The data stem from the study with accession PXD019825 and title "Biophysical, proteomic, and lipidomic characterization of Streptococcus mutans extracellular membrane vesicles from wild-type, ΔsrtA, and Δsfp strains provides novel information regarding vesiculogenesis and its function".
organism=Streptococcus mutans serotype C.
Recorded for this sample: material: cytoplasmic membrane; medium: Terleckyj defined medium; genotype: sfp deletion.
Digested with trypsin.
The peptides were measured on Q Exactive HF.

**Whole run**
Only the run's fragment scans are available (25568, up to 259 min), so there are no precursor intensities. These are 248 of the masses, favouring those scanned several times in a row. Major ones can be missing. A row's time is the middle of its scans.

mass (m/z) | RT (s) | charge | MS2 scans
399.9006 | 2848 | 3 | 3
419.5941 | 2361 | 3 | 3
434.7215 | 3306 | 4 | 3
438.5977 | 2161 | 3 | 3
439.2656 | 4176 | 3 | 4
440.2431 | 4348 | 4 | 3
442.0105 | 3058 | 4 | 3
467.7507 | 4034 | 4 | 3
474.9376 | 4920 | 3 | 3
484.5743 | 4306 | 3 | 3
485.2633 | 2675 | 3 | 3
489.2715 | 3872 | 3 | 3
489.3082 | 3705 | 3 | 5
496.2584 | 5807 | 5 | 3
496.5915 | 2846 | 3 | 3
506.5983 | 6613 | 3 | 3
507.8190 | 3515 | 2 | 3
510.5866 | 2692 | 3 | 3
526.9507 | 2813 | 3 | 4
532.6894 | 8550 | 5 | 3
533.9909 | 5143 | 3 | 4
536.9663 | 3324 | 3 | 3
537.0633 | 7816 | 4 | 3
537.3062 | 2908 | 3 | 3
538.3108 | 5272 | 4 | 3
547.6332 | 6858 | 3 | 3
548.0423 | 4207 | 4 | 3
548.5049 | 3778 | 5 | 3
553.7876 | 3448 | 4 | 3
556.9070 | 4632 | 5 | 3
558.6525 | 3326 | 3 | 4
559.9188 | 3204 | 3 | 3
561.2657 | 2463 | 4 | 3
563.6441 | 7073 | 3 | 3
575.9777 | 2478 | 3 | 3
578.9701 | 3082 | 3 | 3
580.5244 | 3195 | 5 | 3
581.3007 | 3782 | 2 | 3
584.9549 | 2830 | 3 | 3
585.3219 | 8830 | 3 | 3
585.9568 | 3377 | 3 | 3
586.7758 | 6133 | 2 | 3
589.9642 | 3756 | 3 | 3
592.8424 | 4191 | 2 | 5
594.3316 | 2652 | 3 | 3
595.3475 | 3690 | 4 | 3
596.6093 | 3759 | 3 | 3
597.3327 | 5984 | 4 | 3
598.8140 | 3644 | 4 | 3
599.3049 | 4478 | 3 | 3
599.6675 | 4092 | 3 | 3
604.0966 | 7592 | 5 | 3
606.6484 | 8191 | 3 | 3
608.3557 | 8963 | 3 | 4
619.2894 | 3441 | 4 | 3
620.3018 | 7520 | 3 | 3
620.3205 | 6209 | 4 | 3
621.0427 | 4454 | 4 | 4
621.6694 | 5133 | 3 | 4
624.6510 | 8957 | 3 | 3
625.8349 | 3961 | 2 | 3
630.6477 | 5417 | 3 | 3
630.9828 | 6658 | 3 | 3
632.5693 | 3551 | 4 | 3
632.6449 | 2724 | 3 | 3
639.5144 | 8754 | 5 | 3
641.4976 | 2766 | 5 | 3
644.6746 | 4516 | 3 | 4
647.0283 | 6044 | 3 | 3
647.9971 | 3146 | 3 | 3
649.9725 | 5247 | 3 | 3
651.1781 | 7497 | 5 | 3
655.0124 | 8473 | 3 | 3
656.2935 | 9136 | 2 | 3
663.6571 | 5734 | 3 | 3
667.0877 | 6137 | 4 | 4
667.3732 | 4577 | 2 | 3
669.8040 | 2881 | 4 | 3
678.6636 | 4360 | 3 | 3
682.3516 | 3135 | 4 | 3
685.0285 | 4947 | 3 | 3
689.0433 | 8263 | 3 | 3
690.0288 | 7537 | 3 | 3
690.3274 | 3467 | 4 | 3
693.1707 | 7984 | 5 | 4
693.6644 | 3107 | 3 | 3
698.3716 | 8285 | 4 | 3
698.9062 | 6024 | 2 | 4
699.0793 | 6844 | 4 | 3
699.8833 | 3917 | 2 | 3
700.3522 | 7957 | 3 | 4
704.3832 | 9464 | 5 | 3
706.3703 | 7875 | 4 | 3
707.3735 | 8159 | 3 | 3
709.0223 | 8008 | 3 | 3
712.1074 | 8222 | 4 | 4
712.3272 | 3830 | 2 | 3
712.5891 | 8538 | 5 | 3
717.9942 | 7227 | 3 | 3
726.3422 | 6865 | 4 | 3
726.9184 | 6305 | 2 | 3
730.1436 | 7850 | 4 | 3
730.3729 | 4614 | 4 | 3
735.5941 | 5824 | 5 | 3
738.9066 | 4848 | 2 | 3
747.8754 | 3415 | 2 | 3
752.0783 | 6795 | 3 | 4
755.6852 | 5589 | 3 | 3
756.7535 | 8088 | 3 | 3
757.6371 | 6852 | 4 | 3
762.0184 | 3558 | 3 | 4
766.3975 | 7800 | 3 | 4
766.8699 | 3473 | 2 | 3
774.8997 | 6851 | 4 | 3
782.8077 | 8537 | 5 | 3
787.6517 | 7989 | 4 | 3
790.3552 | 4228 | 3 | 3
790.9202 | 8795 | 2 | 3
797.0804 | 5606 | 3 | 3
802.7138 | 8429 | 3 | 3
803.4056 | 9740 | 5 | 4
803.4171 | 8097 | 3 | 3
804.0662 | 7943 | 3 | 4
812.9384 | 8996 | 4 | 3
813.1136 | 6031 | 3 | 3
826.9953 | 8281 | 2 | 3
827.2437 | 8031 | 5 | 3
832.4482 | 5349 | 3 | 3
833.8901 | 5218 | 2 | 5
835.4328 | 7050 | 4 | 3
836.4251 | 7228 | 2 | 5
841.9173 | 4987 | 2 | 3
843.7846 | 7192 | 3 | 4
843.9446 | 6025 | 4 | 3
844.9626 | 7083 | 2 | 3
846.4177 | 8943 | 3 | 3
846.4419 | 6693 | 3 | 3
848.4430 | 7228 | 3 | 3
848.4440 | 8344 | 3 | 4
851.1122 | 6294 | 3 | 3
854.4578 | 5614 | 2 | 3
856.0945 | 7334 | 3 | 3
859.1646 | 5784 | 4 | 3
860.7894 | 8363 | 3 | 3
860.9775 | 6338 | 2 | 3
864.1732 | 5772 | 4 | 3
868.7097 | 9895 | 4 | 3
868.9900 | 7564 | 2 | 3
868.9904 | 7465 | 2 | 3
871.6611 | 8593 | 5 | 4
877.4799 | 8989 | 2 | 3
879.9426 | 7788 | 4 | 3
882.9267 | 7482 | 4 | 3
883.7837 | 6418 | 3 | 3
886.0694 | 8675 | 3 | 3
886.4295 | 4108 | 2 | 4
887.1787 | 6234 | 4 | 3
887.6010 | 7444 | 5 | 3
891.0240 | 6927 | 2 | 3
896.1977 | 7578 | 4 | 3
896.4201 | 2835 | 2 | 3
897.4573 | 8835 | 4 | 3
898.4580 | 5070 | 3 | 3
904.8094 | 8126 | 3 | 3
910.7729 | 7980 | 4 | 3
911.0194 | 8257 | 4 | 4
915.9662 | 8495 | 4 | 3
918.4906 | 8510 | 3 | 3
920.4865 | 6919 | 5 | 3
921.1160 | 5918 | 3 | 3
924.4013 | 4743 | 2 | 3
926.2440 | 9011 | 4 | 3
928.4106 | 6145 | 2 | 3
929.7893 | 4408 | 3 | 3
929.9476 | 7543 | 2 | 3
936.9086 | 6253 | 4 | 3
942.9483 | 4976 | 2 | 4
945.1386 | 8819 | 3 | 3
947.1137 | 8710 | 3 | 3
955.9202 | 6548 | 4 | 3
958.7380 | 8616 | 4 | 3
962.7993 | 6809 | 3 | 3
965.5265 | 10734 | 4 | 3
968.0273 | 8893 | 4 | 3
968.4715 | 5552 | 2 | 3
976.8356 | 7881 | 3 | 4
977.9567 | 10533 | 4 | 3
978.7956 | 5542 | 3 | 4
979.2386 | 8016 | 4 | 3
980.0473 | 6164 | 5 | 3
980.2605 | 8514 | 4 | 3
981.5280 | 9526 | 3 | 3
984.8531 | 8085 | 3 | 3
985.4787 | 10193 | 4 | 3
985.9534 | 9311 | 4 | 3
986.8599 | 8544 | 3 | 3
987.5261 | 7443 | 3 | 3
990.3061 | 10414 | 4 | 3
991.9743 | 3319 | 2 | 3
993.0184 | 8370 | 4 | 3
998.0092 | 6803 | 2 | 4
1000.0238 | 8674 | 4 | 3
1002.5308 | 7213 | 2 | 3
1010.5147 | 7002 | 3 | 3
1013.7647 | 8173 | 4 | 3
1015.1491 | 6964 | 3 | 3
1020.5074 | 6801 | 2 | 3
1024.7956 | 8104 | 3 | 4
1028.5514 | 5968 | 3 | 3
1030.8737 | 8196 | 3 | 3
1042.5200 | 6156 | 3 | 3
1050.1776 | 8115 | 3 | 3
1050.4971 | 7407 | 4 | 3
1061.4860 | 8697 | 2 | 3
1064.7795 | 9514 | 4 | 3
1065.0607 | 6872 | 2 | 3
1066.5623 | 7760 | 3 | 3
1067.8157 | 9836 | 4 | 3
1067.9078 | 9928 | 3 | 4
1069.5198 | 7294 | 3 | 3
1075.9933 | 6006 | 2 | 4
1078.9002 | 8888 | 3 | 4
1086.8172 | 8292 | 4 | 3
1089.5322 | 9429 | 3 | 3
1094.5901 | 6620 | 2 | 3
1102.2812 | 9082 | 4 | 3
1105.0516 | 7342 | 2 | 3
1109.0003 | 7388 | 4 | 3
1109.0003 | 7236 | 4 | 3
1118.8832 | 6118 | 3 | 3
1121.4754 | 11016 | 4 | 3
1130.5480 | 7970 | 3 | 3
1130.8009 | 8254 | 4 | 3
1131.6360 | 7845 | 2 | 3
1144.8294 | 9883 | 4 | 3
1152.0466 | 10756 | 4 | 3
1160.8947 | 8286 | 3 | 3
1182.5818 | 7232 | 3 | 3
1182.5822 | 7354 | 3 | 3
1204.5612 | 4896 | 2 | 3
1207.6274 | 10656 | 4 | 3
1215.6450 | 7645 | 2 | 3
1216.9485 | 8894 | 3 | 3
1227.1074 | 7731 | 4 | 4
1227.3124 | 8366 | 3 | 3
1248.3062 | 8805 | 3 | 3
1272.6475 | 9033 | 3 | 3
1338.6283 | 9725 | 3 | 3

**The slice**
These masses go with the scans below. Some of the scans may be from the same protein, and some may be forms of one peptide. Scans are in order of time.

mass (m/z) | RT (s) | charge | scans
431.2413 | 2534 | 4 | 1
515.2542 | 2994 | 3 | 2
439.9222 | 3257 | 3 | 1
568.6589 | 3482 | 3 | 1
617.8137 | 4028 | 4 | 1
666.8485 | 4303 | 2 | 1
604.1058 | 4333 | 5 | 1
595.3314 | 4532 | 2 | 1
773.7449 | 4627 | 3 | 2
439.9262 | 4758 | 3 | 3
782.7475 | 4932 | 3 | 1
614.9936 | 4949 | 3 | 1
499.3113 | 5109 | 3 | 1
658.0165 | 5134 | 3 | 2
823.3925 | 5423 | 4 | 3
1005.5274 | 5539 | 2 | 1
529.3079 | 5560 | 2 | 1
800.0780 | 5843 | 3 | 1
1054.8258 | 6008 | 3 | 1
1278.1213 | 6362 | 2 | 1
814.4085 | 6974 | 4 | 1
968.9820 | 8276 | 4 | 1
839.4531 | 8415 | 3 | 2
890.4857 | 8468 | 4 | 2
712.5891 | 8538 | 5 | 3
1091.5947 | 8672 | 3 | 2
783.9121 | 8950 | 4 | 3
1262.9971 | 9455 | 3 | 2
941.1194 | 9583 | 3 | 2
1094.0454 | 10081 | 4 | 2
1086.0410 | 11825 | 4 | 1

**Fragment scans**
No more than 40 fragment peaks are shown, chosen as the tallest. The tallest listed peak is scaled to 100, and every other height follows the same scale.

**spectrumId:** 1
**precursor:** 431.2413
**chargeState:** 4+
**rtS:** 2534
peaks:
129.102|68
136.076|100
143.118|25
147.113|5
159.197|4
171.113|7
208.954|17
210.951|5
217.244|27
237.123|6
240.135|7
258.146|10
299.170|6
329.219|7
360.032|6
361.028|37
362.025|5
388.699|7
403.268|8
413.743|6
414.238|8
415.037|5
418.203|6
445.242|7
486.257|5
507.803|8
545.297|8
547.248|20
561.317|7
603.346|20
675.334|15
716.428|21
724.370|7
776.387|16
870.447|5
ID: SKLSEYGLQLAEKQK - confident
Peak labels:
- y1+, 147.113
- y3+, 403.268
- y5+, 603.346
- y6+, 716.428
- y9++, 507.803
- b3+, 329.219
- b5+, 545.297
- y1-H2O+, 129.102
- y2-NH3+, 258.146
- y7-H2O++, 413.743
- y7-NH3++, 414.238
- internal GLQ, 299.170
- imm. Y, 136.076
Likely also present: FKGEVYILTKEEGGR/4 at m/z 432.23, with y4+ 418.203, y5+ 547.248, b6+ 724.370, y7+ 776.387

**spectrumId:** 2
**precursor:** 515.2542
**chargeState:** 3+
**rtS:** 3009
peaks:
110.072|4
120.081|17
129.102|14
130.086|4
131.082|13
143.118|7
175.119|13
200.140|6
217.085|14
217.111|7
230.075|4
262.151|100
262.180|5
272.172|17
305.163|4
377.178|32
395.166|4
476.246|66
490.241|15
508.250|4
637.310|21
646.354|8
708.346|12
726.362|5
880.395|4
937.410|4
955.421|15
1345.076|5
ID: EAGHLFAGDGIVDSR - confident
Peak labels:
- y1+, 175.119
- y2+, 262.151
- y3+, 377.178
- y4+, 476.246
- y6+, 646.354
- b4+, 395.166
- b5+, 508.250
- b7+, 726.362
- b10+, 955.421
- b5-H2O+, 490.241
- b6-H2O+, 637.310
- b7-H2O+, 708.346
- b9-H2O+, 880.395
- b10-H2O+, 937.410
- internal GDG, 230.075
- imm. H, 110.072
- imm. F, 120.081

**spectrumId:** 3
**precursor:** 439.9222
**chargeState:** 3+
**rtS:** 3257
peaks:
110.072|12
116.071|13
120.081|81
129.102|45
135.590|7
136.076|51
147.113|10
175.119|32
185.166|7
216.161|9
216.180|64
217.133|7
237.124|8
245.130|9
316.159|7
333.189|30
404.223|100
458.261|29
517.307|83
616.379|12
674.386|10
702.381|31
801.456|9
ID: KESIPFVLASAR - confident
Peak labels:
- y1+, 175.119
- y3+, 333.189
- y4+, 404.223
- y5+, 517.307
- y6+, 616.379
- b4+, 458.261
- b6+, 702.381
- b7+, 801.456
- y3-NH3+, 316.159
- a6+, 674.386
- internal PF-CO, 217.133
- internal PF, 245.130
- imm. F, 120.081

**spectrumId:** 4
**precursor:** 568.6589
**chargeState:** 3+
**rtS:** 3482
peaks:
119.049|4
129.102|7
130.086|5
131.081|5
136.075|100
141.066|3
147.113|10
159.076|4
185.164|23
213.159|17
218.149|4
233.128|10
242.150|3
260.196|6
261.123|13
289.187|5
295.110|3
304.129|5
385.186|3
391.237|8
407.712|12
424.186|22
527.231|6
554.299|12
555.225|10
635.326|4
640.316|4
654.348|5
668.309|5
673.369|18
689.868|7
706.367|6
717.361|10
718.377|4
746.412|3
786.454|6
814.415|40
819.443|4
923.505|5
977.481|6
ID: VIIAGAGGAAHLPGMVAAK - confident
Peak labels:
- y1+, 147.113
- y2+, 218.149
- y3+, 289.187
- y7+, 673.369
- y8+, 786.454
- y9+, 923.505
- y15++, 654.348
- y16++, 689.868
- y17++, 746.412
- b2+, 213.159
- y1-H2O+, 129.102
- y1-NH3+, 130.086
- a2+, 185.164
- internal IAG, 242.150

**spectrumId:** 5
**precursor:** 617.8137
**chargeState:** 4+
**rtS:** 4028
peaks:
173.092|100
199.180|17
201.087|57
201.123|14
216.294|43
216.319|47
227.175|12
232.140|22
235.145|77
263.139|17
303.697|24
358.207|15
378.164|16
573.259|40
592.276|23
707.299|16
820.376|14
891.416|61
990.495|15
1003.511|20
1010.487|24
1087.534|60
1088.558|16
ID: AEYVDITFKEGKPVALDGQEMK - fairly confident
Peak labels:
- y5+, 592.276
- y6+, 707.299
- y7+, 820.376
- y8+, 891.416
- y9+, 990.495
- y10+, 1087.534
- y18++, 1003.511
- b2+, 201.087
- a2+, 173.092
- internal YV-CO, 235.145
- internal YV, 263.139
- internal YVD, 378.164

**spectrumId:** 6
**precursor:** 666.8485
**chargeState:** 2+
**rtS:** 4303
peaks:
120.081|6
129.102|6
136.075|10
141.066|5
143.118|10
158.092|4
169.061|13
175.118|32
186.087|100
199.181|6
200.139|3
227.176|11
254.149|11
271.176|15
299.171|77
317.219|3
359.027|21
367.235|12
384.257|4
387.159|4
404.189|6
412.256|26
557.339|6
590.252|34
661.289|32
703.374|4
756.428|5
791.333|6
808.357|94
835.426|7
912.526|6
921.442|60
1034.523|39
ID: ANILIFAGENDR - confident
Peak labels:
- y1+, 175.118
- y3+, 404.189
- y5+, 590.252
- y6+, 661.289
- y7+, 808.357
- y8+, 921.442
- y9+, 1034.523
- b2+, 186.087
- b3+, 299.171
- b4+, 412.256
- y3-NH3+, 387.159
- y7-NH3+, 791.333
- b2-NH3+, 169.061
- a2+, 158.092
- a3+, 271.176
- a4+, 384.257
- internal IL-CO, 199.181
- internal IL, 227.176
- imm. F, 120.081

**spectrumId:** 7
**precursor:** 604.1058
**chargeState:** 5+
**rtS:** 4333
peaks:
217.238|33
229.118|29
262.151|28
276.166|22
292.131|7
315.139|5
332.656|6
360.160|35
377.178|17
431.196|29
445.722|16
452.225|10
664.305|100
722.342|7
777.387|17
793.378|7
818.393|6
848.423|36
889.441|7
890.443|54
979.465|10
ID: YQPNHTQVTIYKEAGHLFAGDGIVDSR - tentative
Peak labels:
- y2+, 262.151
- y3+, 377.178
- y8+, 818.393
- y9+, 889.441
- b2+, 292.131
- b13-NH3++, 793.378

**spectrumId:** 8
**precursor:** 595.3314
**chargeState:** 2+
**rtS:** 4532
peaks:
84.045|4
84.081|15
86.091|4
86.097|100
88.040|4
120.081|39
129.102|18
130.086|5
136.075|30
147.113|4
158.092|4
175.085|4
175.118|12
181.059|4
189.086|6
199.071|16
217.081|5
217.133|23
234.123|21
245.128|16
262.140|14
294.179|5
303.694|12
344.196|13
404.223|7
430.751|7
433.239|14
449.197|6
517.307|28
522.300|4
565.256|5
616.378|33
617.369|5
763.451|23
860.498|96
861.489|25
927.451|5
Relative to scan 3, this peptide measures about 128.10 Da lighter. Recurring here: that scan's y1+, y4+, y5+ and y6+.
ID: ESIPFVLASAR - confident
Peak labels:
- y1+, 175.118
- y4+, 404.223
- y5+, 517.307
- y6+, 616.378
- y7+, 763.451
- y8+, 860.498
- y8++, 430.751
- b2+, 217.081
- y1-NH3+, 158.092
- y10-NH3++, 522.300
- b2-H2O+, 199.071
- a2+, 189.086
- internal PF-CO, 217.133
- internal PF, 245.128
- internal PFV, 344.196
- imm. E-H2O, 84.045
- imm. L/I, 86.097
- imm. F, 120.081

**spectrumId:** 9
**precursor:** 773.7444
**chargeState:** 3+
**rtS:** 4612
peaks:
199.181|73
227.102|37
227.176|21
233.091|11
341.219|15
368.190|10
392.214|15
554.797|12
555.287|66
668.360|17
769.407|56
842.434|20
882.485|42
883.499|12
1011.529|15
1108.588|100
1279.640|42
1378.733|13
ID: IINASSQAGVVGNPELTLYSGTK - confident
Peak labels:
- y4+, 392.214
- y6+, 668.360
- y7+, 769.407
- y8+, 882.485
- y9+, 1011.529
- y10+, 1108.588
- y10++, 554.797
- y12+, 1279.640
- y13+, 1378.733
- b2+, 227.176
- b3+, 341.219
- b9+, 842.434
- a2+, 199.181
- internal PE, 227.102
- internal VGNP, 368.190

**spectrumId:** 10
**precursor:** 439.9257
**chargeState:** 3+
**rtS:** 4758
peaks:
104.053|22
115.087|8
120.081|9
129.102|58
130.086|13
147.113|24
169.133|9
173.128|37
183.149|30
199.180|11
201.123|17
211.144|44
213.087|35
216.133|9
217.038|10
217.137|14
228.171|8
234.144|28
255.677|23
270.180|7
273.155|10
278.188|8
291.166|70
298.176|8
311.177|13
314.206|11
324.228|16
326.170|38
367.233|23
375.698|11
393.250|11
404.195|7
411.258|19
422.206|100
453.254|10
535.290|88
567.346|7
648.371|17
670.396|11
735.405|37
ID: MKPLISIIMGSK - confident
Peak labels:
- y1+, 147.113
- y2+, 234.144
- y3+, 291.166
- y4+, 422.206
- y5+, 535.290
- y6+, 648.371
- y7+, 735.405
- b6+, 670.396
- y1-H2O+, 129.102
- y1-NH3+, 130.086
- y2-H2O+, 216.133
- y3-H2O+, 273.155
- y4-H2O+, 404.195
- b4-NH3+, 453.254
- internal IS-CO, 173.128
- internal PL-CO, 183.149
- internal IS, 201.123
- internal PL, 211.144
- internal LIS, 314.206
- internal PLI, 324.228
- internal PLIS, 411.258
- imm. M, 104.053

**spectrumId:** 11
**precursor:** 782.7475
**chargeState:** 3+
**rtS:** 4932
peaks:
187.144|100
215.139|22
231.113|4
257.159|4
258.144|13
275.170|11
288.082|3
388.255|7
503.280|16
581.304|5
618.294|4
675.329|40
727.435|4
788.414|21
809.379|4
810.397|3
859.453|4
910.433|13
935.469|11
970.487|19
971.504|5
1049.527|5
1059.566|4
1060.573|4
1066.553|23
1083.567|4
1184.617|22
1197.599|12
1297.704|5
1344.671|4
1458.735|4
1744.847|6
ID: no confident match

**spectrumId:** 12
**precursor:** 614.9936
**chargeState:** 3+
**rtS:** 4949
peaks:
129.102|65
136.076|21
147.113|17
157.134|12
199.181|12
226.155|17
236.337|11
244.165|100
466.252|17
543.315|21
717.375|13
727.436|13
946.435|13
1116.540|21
ID: GNDQVRFEVAIAALDPK - fairly confident
Peak labels:
- y1+, 147.113
- y2+, 244.165
- y5+, 543.315
- y7+, 727.436
- b8+, 946.435
- b10+, 1116.540
- y1-H2O+, 129.102
- y2-H2O+, 226.155

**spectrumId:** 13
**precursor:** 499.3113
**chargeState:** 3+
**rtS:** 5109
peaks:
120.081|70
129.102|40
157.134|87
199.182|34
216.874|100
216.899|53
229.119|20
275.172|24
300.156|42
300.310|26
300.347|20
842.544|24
ID: LADLIQKLNVLAGK - tentative
Peak labels:
- y3+, 275.172
- y8+, 842.544
- b3+, 300.156
- y1-H2O+, 129.102
- a2+, 157.134

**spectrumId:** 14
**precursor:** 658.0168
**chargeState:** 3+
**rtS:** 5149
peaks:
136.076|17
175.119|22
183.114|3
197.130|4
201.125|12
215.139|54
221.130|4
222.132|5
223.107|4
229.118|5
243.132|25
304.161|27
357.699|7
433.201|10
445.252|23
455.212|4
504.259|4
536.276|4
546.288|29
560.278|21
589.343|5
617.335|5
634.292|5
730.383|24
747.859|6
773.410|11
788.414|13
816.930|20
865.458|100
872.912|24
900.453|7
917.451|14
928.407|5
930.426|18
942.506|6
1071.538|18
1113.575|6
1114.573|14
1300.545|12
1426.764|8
ID: no peptide assigned

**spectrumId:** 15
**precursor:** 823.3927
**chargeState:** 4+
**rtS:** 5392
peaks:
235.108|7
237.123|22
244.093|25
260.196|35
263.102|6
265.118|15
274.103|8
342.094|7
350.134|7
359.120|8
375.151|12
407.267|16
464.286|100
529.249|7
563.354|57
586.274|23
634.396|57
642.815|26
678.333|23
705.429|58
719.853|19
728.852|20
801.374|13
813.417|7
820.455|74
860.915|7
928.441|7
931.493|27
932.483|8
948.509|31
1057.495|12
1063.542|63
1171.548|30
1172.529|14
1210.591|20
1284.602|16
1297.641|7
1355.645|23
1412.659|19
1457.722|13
ID: KSPHSLYDENLATYTSADSFDQDAAVGFIK - confident
Peak labels:
- y2+, 260.196
- y3+, 407.267
- y4+, 464.286
- y5+, 563.354
- y6+, 634.396
- y7+, 705.429
- y8+, 820.455
- y9+, 948.509
- y10+, 1063.542
- y11+, 1210.591
- y12+, 1297.641
- y13+, 1412.659
- b7+, 813.417
- b8+, 928.441
- b9+, 1057.495
- b9++, 529.249
- b10+, 1171.548
- b10++, 586.274
- b11+, 1284.602
- b11++, 642.815
- b12+, 1355.645
- b12++, 678.333
- b13++, 728.852
- b15++, 860.915
- y9-NH3+, 931.493
- b13-H2O++, 719.853
- b14-H2O++, 801.374
- internal SF, 235.108
- internal TY-CO, 237.123
- internal EN, 244.093
- internal FD, 263.102
- internal TY, 265.118
- internal SAD, 274.103
- internal DSF, 350.134
- internal DEN, 359.120
- internal TSAD, 375.151

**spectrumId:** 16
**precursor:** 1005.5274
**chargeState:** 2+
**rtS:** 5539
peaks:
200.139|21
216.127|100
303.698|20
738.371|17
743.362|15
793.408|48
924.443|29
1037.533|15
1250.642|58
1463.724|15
ID: QVYGVNVGGVIWGTQAAYK - tentative
Peak labels:
- y7+, 738.371
- y8+, 924.443
- y9+, 1037.533
- y12+, 1250.642
- b7-NH3+, 743.362
- a2+, 200.139

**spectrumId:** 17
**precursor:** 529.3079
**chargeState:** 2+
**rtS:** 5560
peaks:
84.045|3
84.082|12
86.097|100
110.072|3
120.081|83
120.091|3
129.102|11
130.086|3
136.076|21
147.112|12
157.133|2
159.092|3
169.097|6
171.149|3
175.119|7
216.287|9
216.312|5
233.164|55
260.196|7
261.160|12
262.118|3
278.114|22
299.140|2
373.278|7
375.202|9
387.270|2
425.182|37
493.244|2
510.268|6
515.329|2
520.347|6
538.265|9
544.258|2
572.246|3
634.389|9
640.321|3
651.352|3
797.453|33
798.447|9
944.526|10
ID: LFYNFLIK - confident
Peak labels:
- y1+, 147.112
- y2+, 260.196
- y3+, 373.278
- y4+, 520.347
- y5+, 634.389
- y6+, 797.453
- y7+, 944.526
- b2+, 261.160
- b4+, 538.265
- y1-H2O+, 129.102
- y1-NH3+, 130.086
- a2+, 233.164
- a4+, 510.268
- internal NF, 262.118
- internal YN, 278.114
- internal NFL, 375.202
- internal FYN, 425.182
- internal FYNF, 572.246
- imm. K-NH3, 84.082
- imm. L/I, 86.097
- imm. F, 120.081
- imm. Y, 136.076

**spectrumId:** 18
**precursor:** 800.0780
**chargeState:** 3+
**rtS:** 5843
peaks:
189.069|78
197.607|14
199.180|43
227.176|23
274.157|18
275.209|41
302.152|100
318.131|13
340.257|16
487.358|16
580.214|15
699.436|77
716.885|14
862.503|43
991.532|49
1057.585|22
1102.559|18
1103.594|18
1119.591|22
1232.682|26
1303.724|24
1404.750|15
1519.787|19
ID: MGIIFTDTDTALQEYPDLVKK - confident
Peak labels:
- y2+, 275.209
- y4+, 487.358
- y6+, 699.436
- y7+, 862.503
- y8+, 991.532
- y9+, 1119.591
- y10+, 1232.682
- y11+, 1303.724
- y12+, 1404.750
- y13+, 1519.787
- b2+, 189.069
- b3+, 302.152
- y9-NH3+, 1102.559
- a3+, 274.157
- internal II-CO, 199.180
- internal II, 227.176

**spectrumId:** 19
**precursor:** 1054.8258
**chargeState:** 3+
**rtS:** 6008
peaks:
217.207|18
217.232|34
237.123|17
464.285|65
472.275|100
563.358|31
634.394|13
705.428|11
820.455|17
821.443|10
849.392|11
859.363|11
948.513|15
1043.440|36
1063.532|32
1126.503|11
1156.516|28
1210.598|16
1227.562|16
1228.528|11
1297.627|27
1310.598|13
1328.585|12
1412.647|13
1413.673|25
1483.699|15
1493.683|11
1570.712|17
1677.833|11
Compared with scan 15, this peptide measures about 128.09 Da lighter. Shared peaks include that scan's y6+, y7+, y8+, y9+, y10+, y11+, y12+ and y13+. Moved by the same mass: scan 15's b10+ to 1043.440 (b9+ here), b11+ to 1156.516 (b10+ here), b12+ to 1227.562 (b11+ here).
ID: SPHSLYDENLATYTSADSFDQDAAVGFIK - confident
Peak labels:
- y4+, 464.285
- y5+, 563.358
- y6+, 634.394
- y7+, 705.428
- y8+, 820.455
- y9+, 948.513
- y10+, 1063.532
- y11+, 1210.598
- y12+, 1297.627
- y13+, 1412.647
- y14+, 1483.699
- y15+, 1570.712
- b9+, 1043.440
- b10+, 1156.516
- b11+, 1227.562
- b12+, 1328.585
- b12-H2O+, 1310.598

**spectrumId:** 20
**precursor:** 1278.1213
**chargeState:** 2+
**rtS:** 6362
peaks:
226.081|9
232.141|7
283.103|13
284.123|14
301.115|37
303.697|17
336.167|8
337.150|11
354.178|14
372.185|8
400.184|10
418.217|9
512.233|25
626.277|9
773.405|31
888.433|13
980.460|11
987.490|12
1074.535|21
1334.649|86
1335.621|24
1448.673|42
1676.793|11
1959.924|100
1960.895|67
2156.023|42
ID: ENGVPVPADLDNPYSVDQNLWGR - fairly confident
Peak labels:
- y2+, 232.141
- y3+, 418.217
- y6+, 773.405
- y7+, 888.433
- y8+, 987.490
- y9+, 1074.535
- y11+, 1334.649
- y12+, 1448.673
- y14+, 1676.793
- y17+, 1959.924
- y17++, 980.460
- y19+, 2156.023
- b3+, 301.115
- b4+, 400.184
- b2-H2O+, 226.081
- b3-H2O+, 283.103
- a4+, 372.185
- internal PAD, 284.123
- internal PADLD, 512.233
- internal PADLDN, 626.277

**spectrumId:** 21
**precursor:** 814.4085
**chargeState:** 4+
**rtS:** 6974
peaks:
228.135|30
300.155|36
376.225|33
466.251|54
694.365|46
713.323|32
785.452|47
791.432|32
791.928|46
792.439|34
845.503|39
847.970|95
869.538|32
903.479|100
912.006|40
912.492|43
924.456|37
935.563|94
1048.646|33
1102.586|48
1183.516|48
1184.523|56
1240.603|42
ID: none found

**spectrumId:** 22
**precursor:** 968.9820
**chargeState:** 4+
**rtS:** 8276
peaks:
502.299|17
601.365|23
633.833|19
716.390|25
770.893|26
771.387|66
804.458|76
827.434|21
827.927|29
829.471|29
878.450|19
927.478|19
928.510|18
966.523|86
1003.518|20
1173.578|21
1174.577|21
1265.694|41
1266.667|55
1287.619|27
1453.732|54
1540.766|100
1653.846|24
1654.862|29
ID: VLAYRPM(+15.99)VQEVLDENDTKTNENLVLAM(+15.99)IYTETK - tentative
Peak labels:
- y13+, 1540.766
- y13++, 770.893
- y14+, 1654.862
- y14++, 827.927
- y15++, 878.450
- b8-H2O+, 928.510

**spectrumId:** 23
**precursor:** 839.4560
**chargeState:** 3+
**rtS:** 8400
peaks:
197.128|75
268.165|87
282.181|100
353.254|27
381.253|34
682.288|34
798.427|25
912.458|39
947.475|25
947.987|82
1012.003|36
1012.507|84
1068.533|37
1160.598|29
ID: VPAILEAVESVVGRPAFVSFDADK - tentative
Peak labels:
- y6+, 682.288
- y18++, 947.475
- y19++, 1012.003
- y20++, 1068.533
- y22++, 1160.598
- b2+, 197.128
- b3+, 268.165
- b4+, 381.253
- a4+, 353.254
- internal PAI, 282.181
- y19++ isotope, 1012.507

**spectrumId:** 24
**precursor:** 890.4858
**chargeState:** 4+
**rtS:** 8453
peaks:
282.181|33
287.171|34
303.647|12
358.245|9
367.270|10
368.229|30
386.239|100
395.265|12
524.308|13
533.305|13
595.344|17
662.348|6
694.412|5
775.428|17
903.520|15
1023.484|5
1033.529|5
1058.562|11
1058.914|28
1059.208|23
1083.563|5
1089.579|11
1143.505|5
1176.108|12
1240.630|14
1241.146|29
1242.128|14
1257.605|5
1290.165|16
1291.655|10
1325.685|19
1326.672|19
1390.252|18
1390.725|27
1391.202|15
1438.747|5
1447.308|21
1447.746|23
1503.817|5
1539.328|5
ID: SAKVPAILEAVESVVGRPAFVSFDADKLEGSLTR - fairly confident
Peak labels:
- y5+, 533.305
- y6+, 662.348
- y7+, 775.428
- y8+, 903.520
- y10+, 1089.579
- y19++, 1033.529
- y22++, 1176.108
- y23++, 1240.630
- y24++, 1290.165
- y25++, 1325.685
- y30+++, 1058.562
- b3+, 287.171
- b4+, 386.239
- b4-H2O+, 368.229
- a4+, 358.245
- internal PAI, 282.181
- internal PAIL, 395.265
- internal PAILE, 524.308
- internal PAILEA, 595.344

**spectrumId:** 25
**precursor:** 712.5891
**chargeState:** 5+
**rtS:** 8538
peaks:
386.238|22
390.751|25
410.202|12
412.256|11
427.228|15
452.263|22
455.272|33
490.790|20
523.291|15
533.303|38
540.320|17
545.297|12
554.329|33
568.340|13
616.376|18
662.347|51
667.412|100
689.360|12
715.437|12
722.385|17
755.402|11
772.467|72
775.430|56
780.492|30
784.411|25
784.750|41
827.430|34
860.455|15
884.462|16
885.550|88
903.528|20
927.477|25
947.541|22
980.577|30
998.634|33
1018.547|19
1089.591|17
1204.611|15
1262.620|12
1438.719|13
Same neutral mass as scan 24, at another charge. Recurring here: that scan's b4+, y5+, y6+, y7+, y8+ and y10+.
ID: SAKVPAILEAVESVVGRPAFVSFDADKLEGSLTR - confident
Peak labels:
- y5+, 533.303
- y6+, 662.347
- y7+, 775.430
- y8+, 903.528
- y8++, 452.263
- y9+, 1018.547
- y10+, 1089.591
- y10++, 545.297
- y11+, 1204.611
- y13+, 1438.719
- y19+++, 689.360
- y20+++, 722.385
- y21+++, 755.402
- y22+++, 784.411
- y23+++, 827.430
- y24+++, 860.455
- b4+, 386.238
- b6+, 554.329
- b7+, 667.412
- b8+, 780.492
- b8++, 390.751
- b9++, 455.272
- b10+, 980.577
- b10++, 490.790
- b11++, 540.320
- y22+++ isotope, 784.750

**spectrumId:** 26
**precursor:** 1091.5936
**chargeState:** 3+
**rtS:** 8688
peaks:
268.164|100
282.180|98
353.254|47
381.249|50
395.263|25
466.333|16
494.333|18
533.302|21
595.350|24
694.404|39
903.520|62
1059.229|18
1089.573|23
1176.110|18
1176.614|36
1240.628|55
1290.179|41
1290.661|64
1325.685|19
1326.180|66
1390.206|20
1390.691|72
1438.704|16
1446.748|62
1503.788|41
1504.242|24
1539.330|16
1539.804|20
Compared with scan 25, this peptide measures about 286.15 Da lighter. Shared peaks include that scan's y5+, y8+, y10+ and y13+. Moved by the same mass: scan 25's b8+ to 494.333 (b5+ here).
ID: VPAILEAVESVVGRPAFVSFDADKLEGSLTR - fairly confident
Peak labels:
- y5+, 533.302
- y8+, 903.520
- y10+, 1089.573
- y13+, 1438.704
- y22++, 1176.110
- y23++, 1240.628
- y24++, 1290.179
- y25++, 1325.685
- y26++, 1390.206
- y27++, 1446.748
- b3+, 268.164
- b4+, 381.249
- b5+, 494.333
- b7+, 694.404
- b23-H2O++, 1176.614
- a4+, 353.254
- a5+, 466.333
- internal PAI, 282.180
- internal PAIL, 395.263

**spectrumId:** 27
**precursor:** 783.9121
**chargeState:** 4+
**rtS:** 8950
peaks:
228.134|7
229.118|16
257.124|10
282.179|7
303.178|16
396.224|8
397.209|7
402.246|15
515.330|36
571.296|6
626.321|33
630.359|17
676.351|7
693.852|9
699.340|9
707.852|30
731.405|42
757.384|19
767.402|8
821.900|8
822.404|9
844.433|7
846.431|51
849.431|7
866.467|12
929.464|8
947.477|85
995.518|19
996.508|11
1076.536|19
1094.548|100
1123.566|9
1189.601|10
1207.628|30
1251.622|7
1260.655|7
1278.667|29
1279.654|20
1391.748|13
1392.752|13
ID: DLPALNKDQVEGAQYVIALFTDTDLVQR - confident
Peak labels:
- y2+, 303.178
- y3+, 402.246
- y4+, 515.330
- y5+, 630.359
- y6+, 731.405
- y7+, 846.431
- y8+, 947.477
- y9+, 1094.548
- y10+, 1207.628
- y11+, 1278.667
- y12+, 1391.748
- b2+, 229.118
- b4+, 397.209
- b9+, 995.518
- b13++, 676.351
- b15++, 821.900
- y8-H2O+, 929.464
- y9-H2O+, 1076.536
- y11-H2O+, 1260.655
- internal LN, 228.134
- internal GAQ, 257.124
- internal LPA, 282.179
- internal PALN, 396.224
- b15++ isotope, 822.404
- y12+ isotope, 1392.752

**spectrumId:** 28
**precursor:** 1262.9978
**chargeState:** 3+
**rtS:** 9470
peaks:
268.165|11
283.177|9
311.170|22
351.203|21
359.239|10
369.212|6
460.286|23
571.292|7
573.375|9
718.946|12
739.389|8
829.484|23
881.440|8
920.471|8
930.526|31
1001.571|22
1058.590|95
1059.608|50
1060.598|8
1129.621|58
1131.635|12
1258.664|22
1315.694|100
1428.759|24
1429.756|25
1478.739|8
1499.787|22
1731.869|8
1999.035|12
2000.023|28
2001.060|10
ID: ALSGLDSLYSIVQMPGGVPVATMAIGEAGATNAALTALR - fairly confident
Peak labels:
- y3+, 359.239
- y4+, 460.286
- y5+, 573.375
- y8+, 829.484
- y9+, 930.526
- y10+, 1001.571
- y11+, 1058.590
- y12+, 1129.621
- y13+, 1258.664
- y14+, 1315.694
- y15+, 1428.759
- y16+, 1499.787
- y18+, 1731.869
- y21+, 1999.035
- b9+, 920.471
- b14+, 1478.739
- b4-H2O+, 311.170
- b8-H2O+, 739.389
- internal PVA, 268.165
- internal PVAT, 369.212
- internal PVATMA, 571.292
- y15+ isotope, 1429.756
- y21+ isotope, 2000.023

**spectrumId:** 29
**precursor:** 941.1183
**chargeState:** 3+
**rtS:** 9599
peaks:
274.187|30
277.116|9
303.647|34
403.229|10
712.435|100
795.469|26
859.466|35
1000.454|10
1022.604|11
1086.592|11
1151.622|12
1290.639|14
ID: EATGNDALEVFEQAMENIM(+15.99)PVLEVR - fairly confident
Peak labels:
- y2+, 274.187
- y3+, 403.229
- y6+, 712.435
- y7+, 859.466
- y9+, 1086.592
- b10+, 1000.454
- y7-CH4SO+, 795.469
- internal FE, 277.116

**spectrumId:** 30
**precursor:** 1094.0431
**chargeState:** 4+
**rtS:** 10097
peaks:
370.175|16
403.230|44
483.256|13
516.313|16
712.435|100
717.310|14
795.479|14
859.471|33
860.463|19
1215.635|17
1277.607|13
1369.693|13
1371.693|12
Relative to scan 29, the neutral mass is about 1551.81 Da heavier. The peaks in common include scan 29's y3+, y6+ and y7+.
ID: GTAASIVYGAFEQIKEATGNDALEVFEQAM(+15.99)ENIM(+15.99)PVLEVR - tentative
Peak labels:
- y3+, 403.230
- y4+, 516.313
- y6+, 712.435
- y7+, 859.471
- y10+, 1215.635
- b5-H2O+, 370.175
- b6-H2O+, 483.256
- b13-H2O+, 1277.607

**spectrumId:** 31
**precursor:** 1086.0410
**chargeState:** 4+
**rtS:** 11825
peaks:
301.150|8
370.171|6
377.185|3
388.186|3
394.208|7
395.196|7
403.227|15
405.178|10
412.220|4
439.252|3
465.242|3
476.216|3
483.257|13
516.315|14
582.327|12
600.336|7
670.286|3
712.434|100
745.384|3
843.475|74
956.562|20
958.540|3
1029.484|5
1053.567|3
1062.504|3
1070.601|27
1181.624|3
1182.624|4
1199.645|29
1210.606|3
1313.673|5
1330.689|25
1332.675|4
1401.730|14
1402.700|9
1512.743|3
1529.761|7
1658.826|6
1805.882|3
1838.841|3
ID: GTAASIVYGAFEQIKEATGNDALEVFEQAMENIMPVLEVR - fairly confident
Peak labels:
- y3+, 403.227
- y4+, 516.315
- y6+, 712.434
- y7+, 843.475
- y8+, 956.562
- y9+, 1070.601
- y10+, 1199.645
- y11+, 1330.689
- y12+, 1401.730
- y13+, 1529.761
- y14+, 1658.826
- y15+, 1805.882
- b4+, 301.150
- b5+, 388.186
- b7+, 600.336
- b21++, 1062.504
- y9-NH3+, 1053.567
- y10-H2O+, 1181.624
- y10-NH3+, 1182.624
- y11-NH3+, 1313.673
- y13-NH3+, 1512.743
- b5-H2O+, 370.171
- b6-H2O+, 483.257
- b7-H2O+, 582.327
- b8-H2O+, 745.384
- internal FEQ, 405.178
- internal PVLE, 439.252
- internal AFEQ, 476.216

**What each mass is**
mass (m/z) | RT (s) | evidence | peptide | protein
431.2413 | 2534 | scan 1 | SKLSEYGLQLAEKQK | rpsD
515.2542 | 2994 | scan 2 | EAGHLFAGDGIVDSR | Dienelactone hydrolase family protein (A0AAX1K3P4)
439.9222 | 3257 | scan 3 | KESIPFVLASAR | Hydrolase (Q8DVI0)
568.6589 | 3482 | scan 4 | VIIAGAGGAAHLPGMVAAK | purE
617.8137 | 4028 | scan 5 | AEYVDITFKEGKPVALDGQEMK | argG
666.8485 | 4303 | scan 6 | ANILIFAGENDR | Dienelactone hydrolase family protein (A0AAX1K3P4)
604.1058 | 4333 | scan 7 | YQPNHTQVTIYKEAGHLFAGDGIVDSR (uncertain) | Dienelactone hydrolase family protein (A0AAX1K3P4), if the peptide is right
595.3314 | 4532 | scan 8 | ESIPFVLASAR | Hydrolase (Q8DVI0)
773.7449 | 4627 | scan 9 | IINASSQAGVVGNPELTLYSGTK | diacetyl reductase [(S)-acetoin forming] (A0AAX1K4C2)
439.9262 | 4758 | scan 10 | MKPLISIIMGSK | purE
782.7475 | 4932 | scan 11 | not assigned | -
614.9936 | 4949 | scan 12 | GNDQVRFEVAIAALDPK | argG
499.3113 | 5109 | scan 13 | LADLIQKLNVLAGK (uncertain) | argG, if the peptide is right
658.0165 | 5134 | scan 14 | not assigned | -
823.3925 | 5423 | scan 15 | KSPHSLYDENLATYTSADSFDQDAAVGFIK | argG
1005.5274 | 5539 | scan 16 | QVYGVNVGGVIWGTQAAYK (uncertain) | diacetyl reductase [(S)-acetoin forming] (A0AAX1K4C2), if the peptide is right
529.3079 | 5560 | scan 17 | LFYNFLIK | Dienelactone hydrolase family protein (A0AAX1K3P4)
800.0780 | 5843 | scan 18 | MGIIFTDTDTALQEYPDLVKK | FeS assembly protein SufB (Q8DTP0)
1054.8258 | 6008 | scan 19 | SPHSLYDENLATYTSADSFDQDAAVGFIK | argG
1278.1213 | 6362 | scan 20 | ENGVPVPADLDNPYSVDQNLWGR | argG
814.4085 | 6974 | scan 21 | not assigned | -
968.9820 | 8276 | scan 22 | VLAYRPM(+15.99)VQEVLDENDTKTNENLVLAM(+15.99)IYTETK (uncertain) | Lysozyme family protein (A0AAX1K456), if the peptide is right
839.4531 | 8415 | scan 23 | VPAILEAVESVVGRPAFVSFDADK (uncertain) | rpsD, if the peptide is right
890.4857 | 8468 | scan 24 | SAKVPAILEAVESVVGRPAFVSFDADKLEGSLTR | rpsD
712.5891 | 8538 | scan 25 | SAKVPAILEAVESVVGRPAFVSFDADKLEGSLTR | rpsD
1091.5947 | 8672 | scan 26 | VPAILEAVESVVGRPAFVSFDADKLEGSLTR | rpsD
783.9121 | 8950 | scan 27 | DLPALNKDQVEGAQYVIALFTDTDLVQR | Nitroreductase (Q8DTT3)
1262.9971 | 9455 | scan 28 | ALSGLDSLYSIVQMPGGVPVATMAIGEAGATNAALTALR | purE
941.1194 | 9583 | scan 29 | EATGNDALEVFEQAMENIM(+15.99)PVLEVR | rpsG
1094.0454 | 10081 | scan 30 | GTAASIVYGAFEQIKEATGNDALEVFEQAM(+15.99)ENIM(+15.99)PVLEVR (uncertain) | rpsG, if the peptide is right
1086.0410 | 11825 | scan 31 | GTAASIVYGAFEQIKEATGNDALEVFEQAMENIMPVLEVR | rpsG

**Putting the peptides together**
- Scans 1, 24, 25 and 26: 3 peptides of Small ribosomal subunit protein uS4 (rpsD, P59133). These scans cover residues 42-56 and 146-179 of its 203 residues. Scan 23 may belong here too.
- Scans 2, 6 and 17: 3 peptides of Dienelactone hydrolase family protein (IGS65_000375, A0AAX1K3P4). These scans cover residues 217-224, 255-266 and 292-306 of its 339 residues. Scan 7 may belong here too.
- Scans 3 and 8: 2 peptides of Hydrolase (SMU_508, Q8DVI0). These scans cover residues 36-47 of its 274 residues.
- Scans 4, 10 and 28: 3 peptides of N5-carboxyaminoimidazole ribonucleotide mutase (purE, A0AAX1K792). These scans cover residues 5-16, 64-82 and 96-134 of its 166 residues.
- Scans 5, 12, 15, 19 and 20: 5 peptides of Argininosuccinate synthase (argG, Q8CWZ0). These scans cover residues 120-136, 159-181, 213-234 and 352-381 of its 396 residues. Scan 13 may belong here too.
- Scans 29 and 31: 2 peptides of Small ribosomal subunit protein uS7 (rpsG, Q8DVV5). These scans cover residues 37-76 of its 156 residues. Scan 30 may belong here too.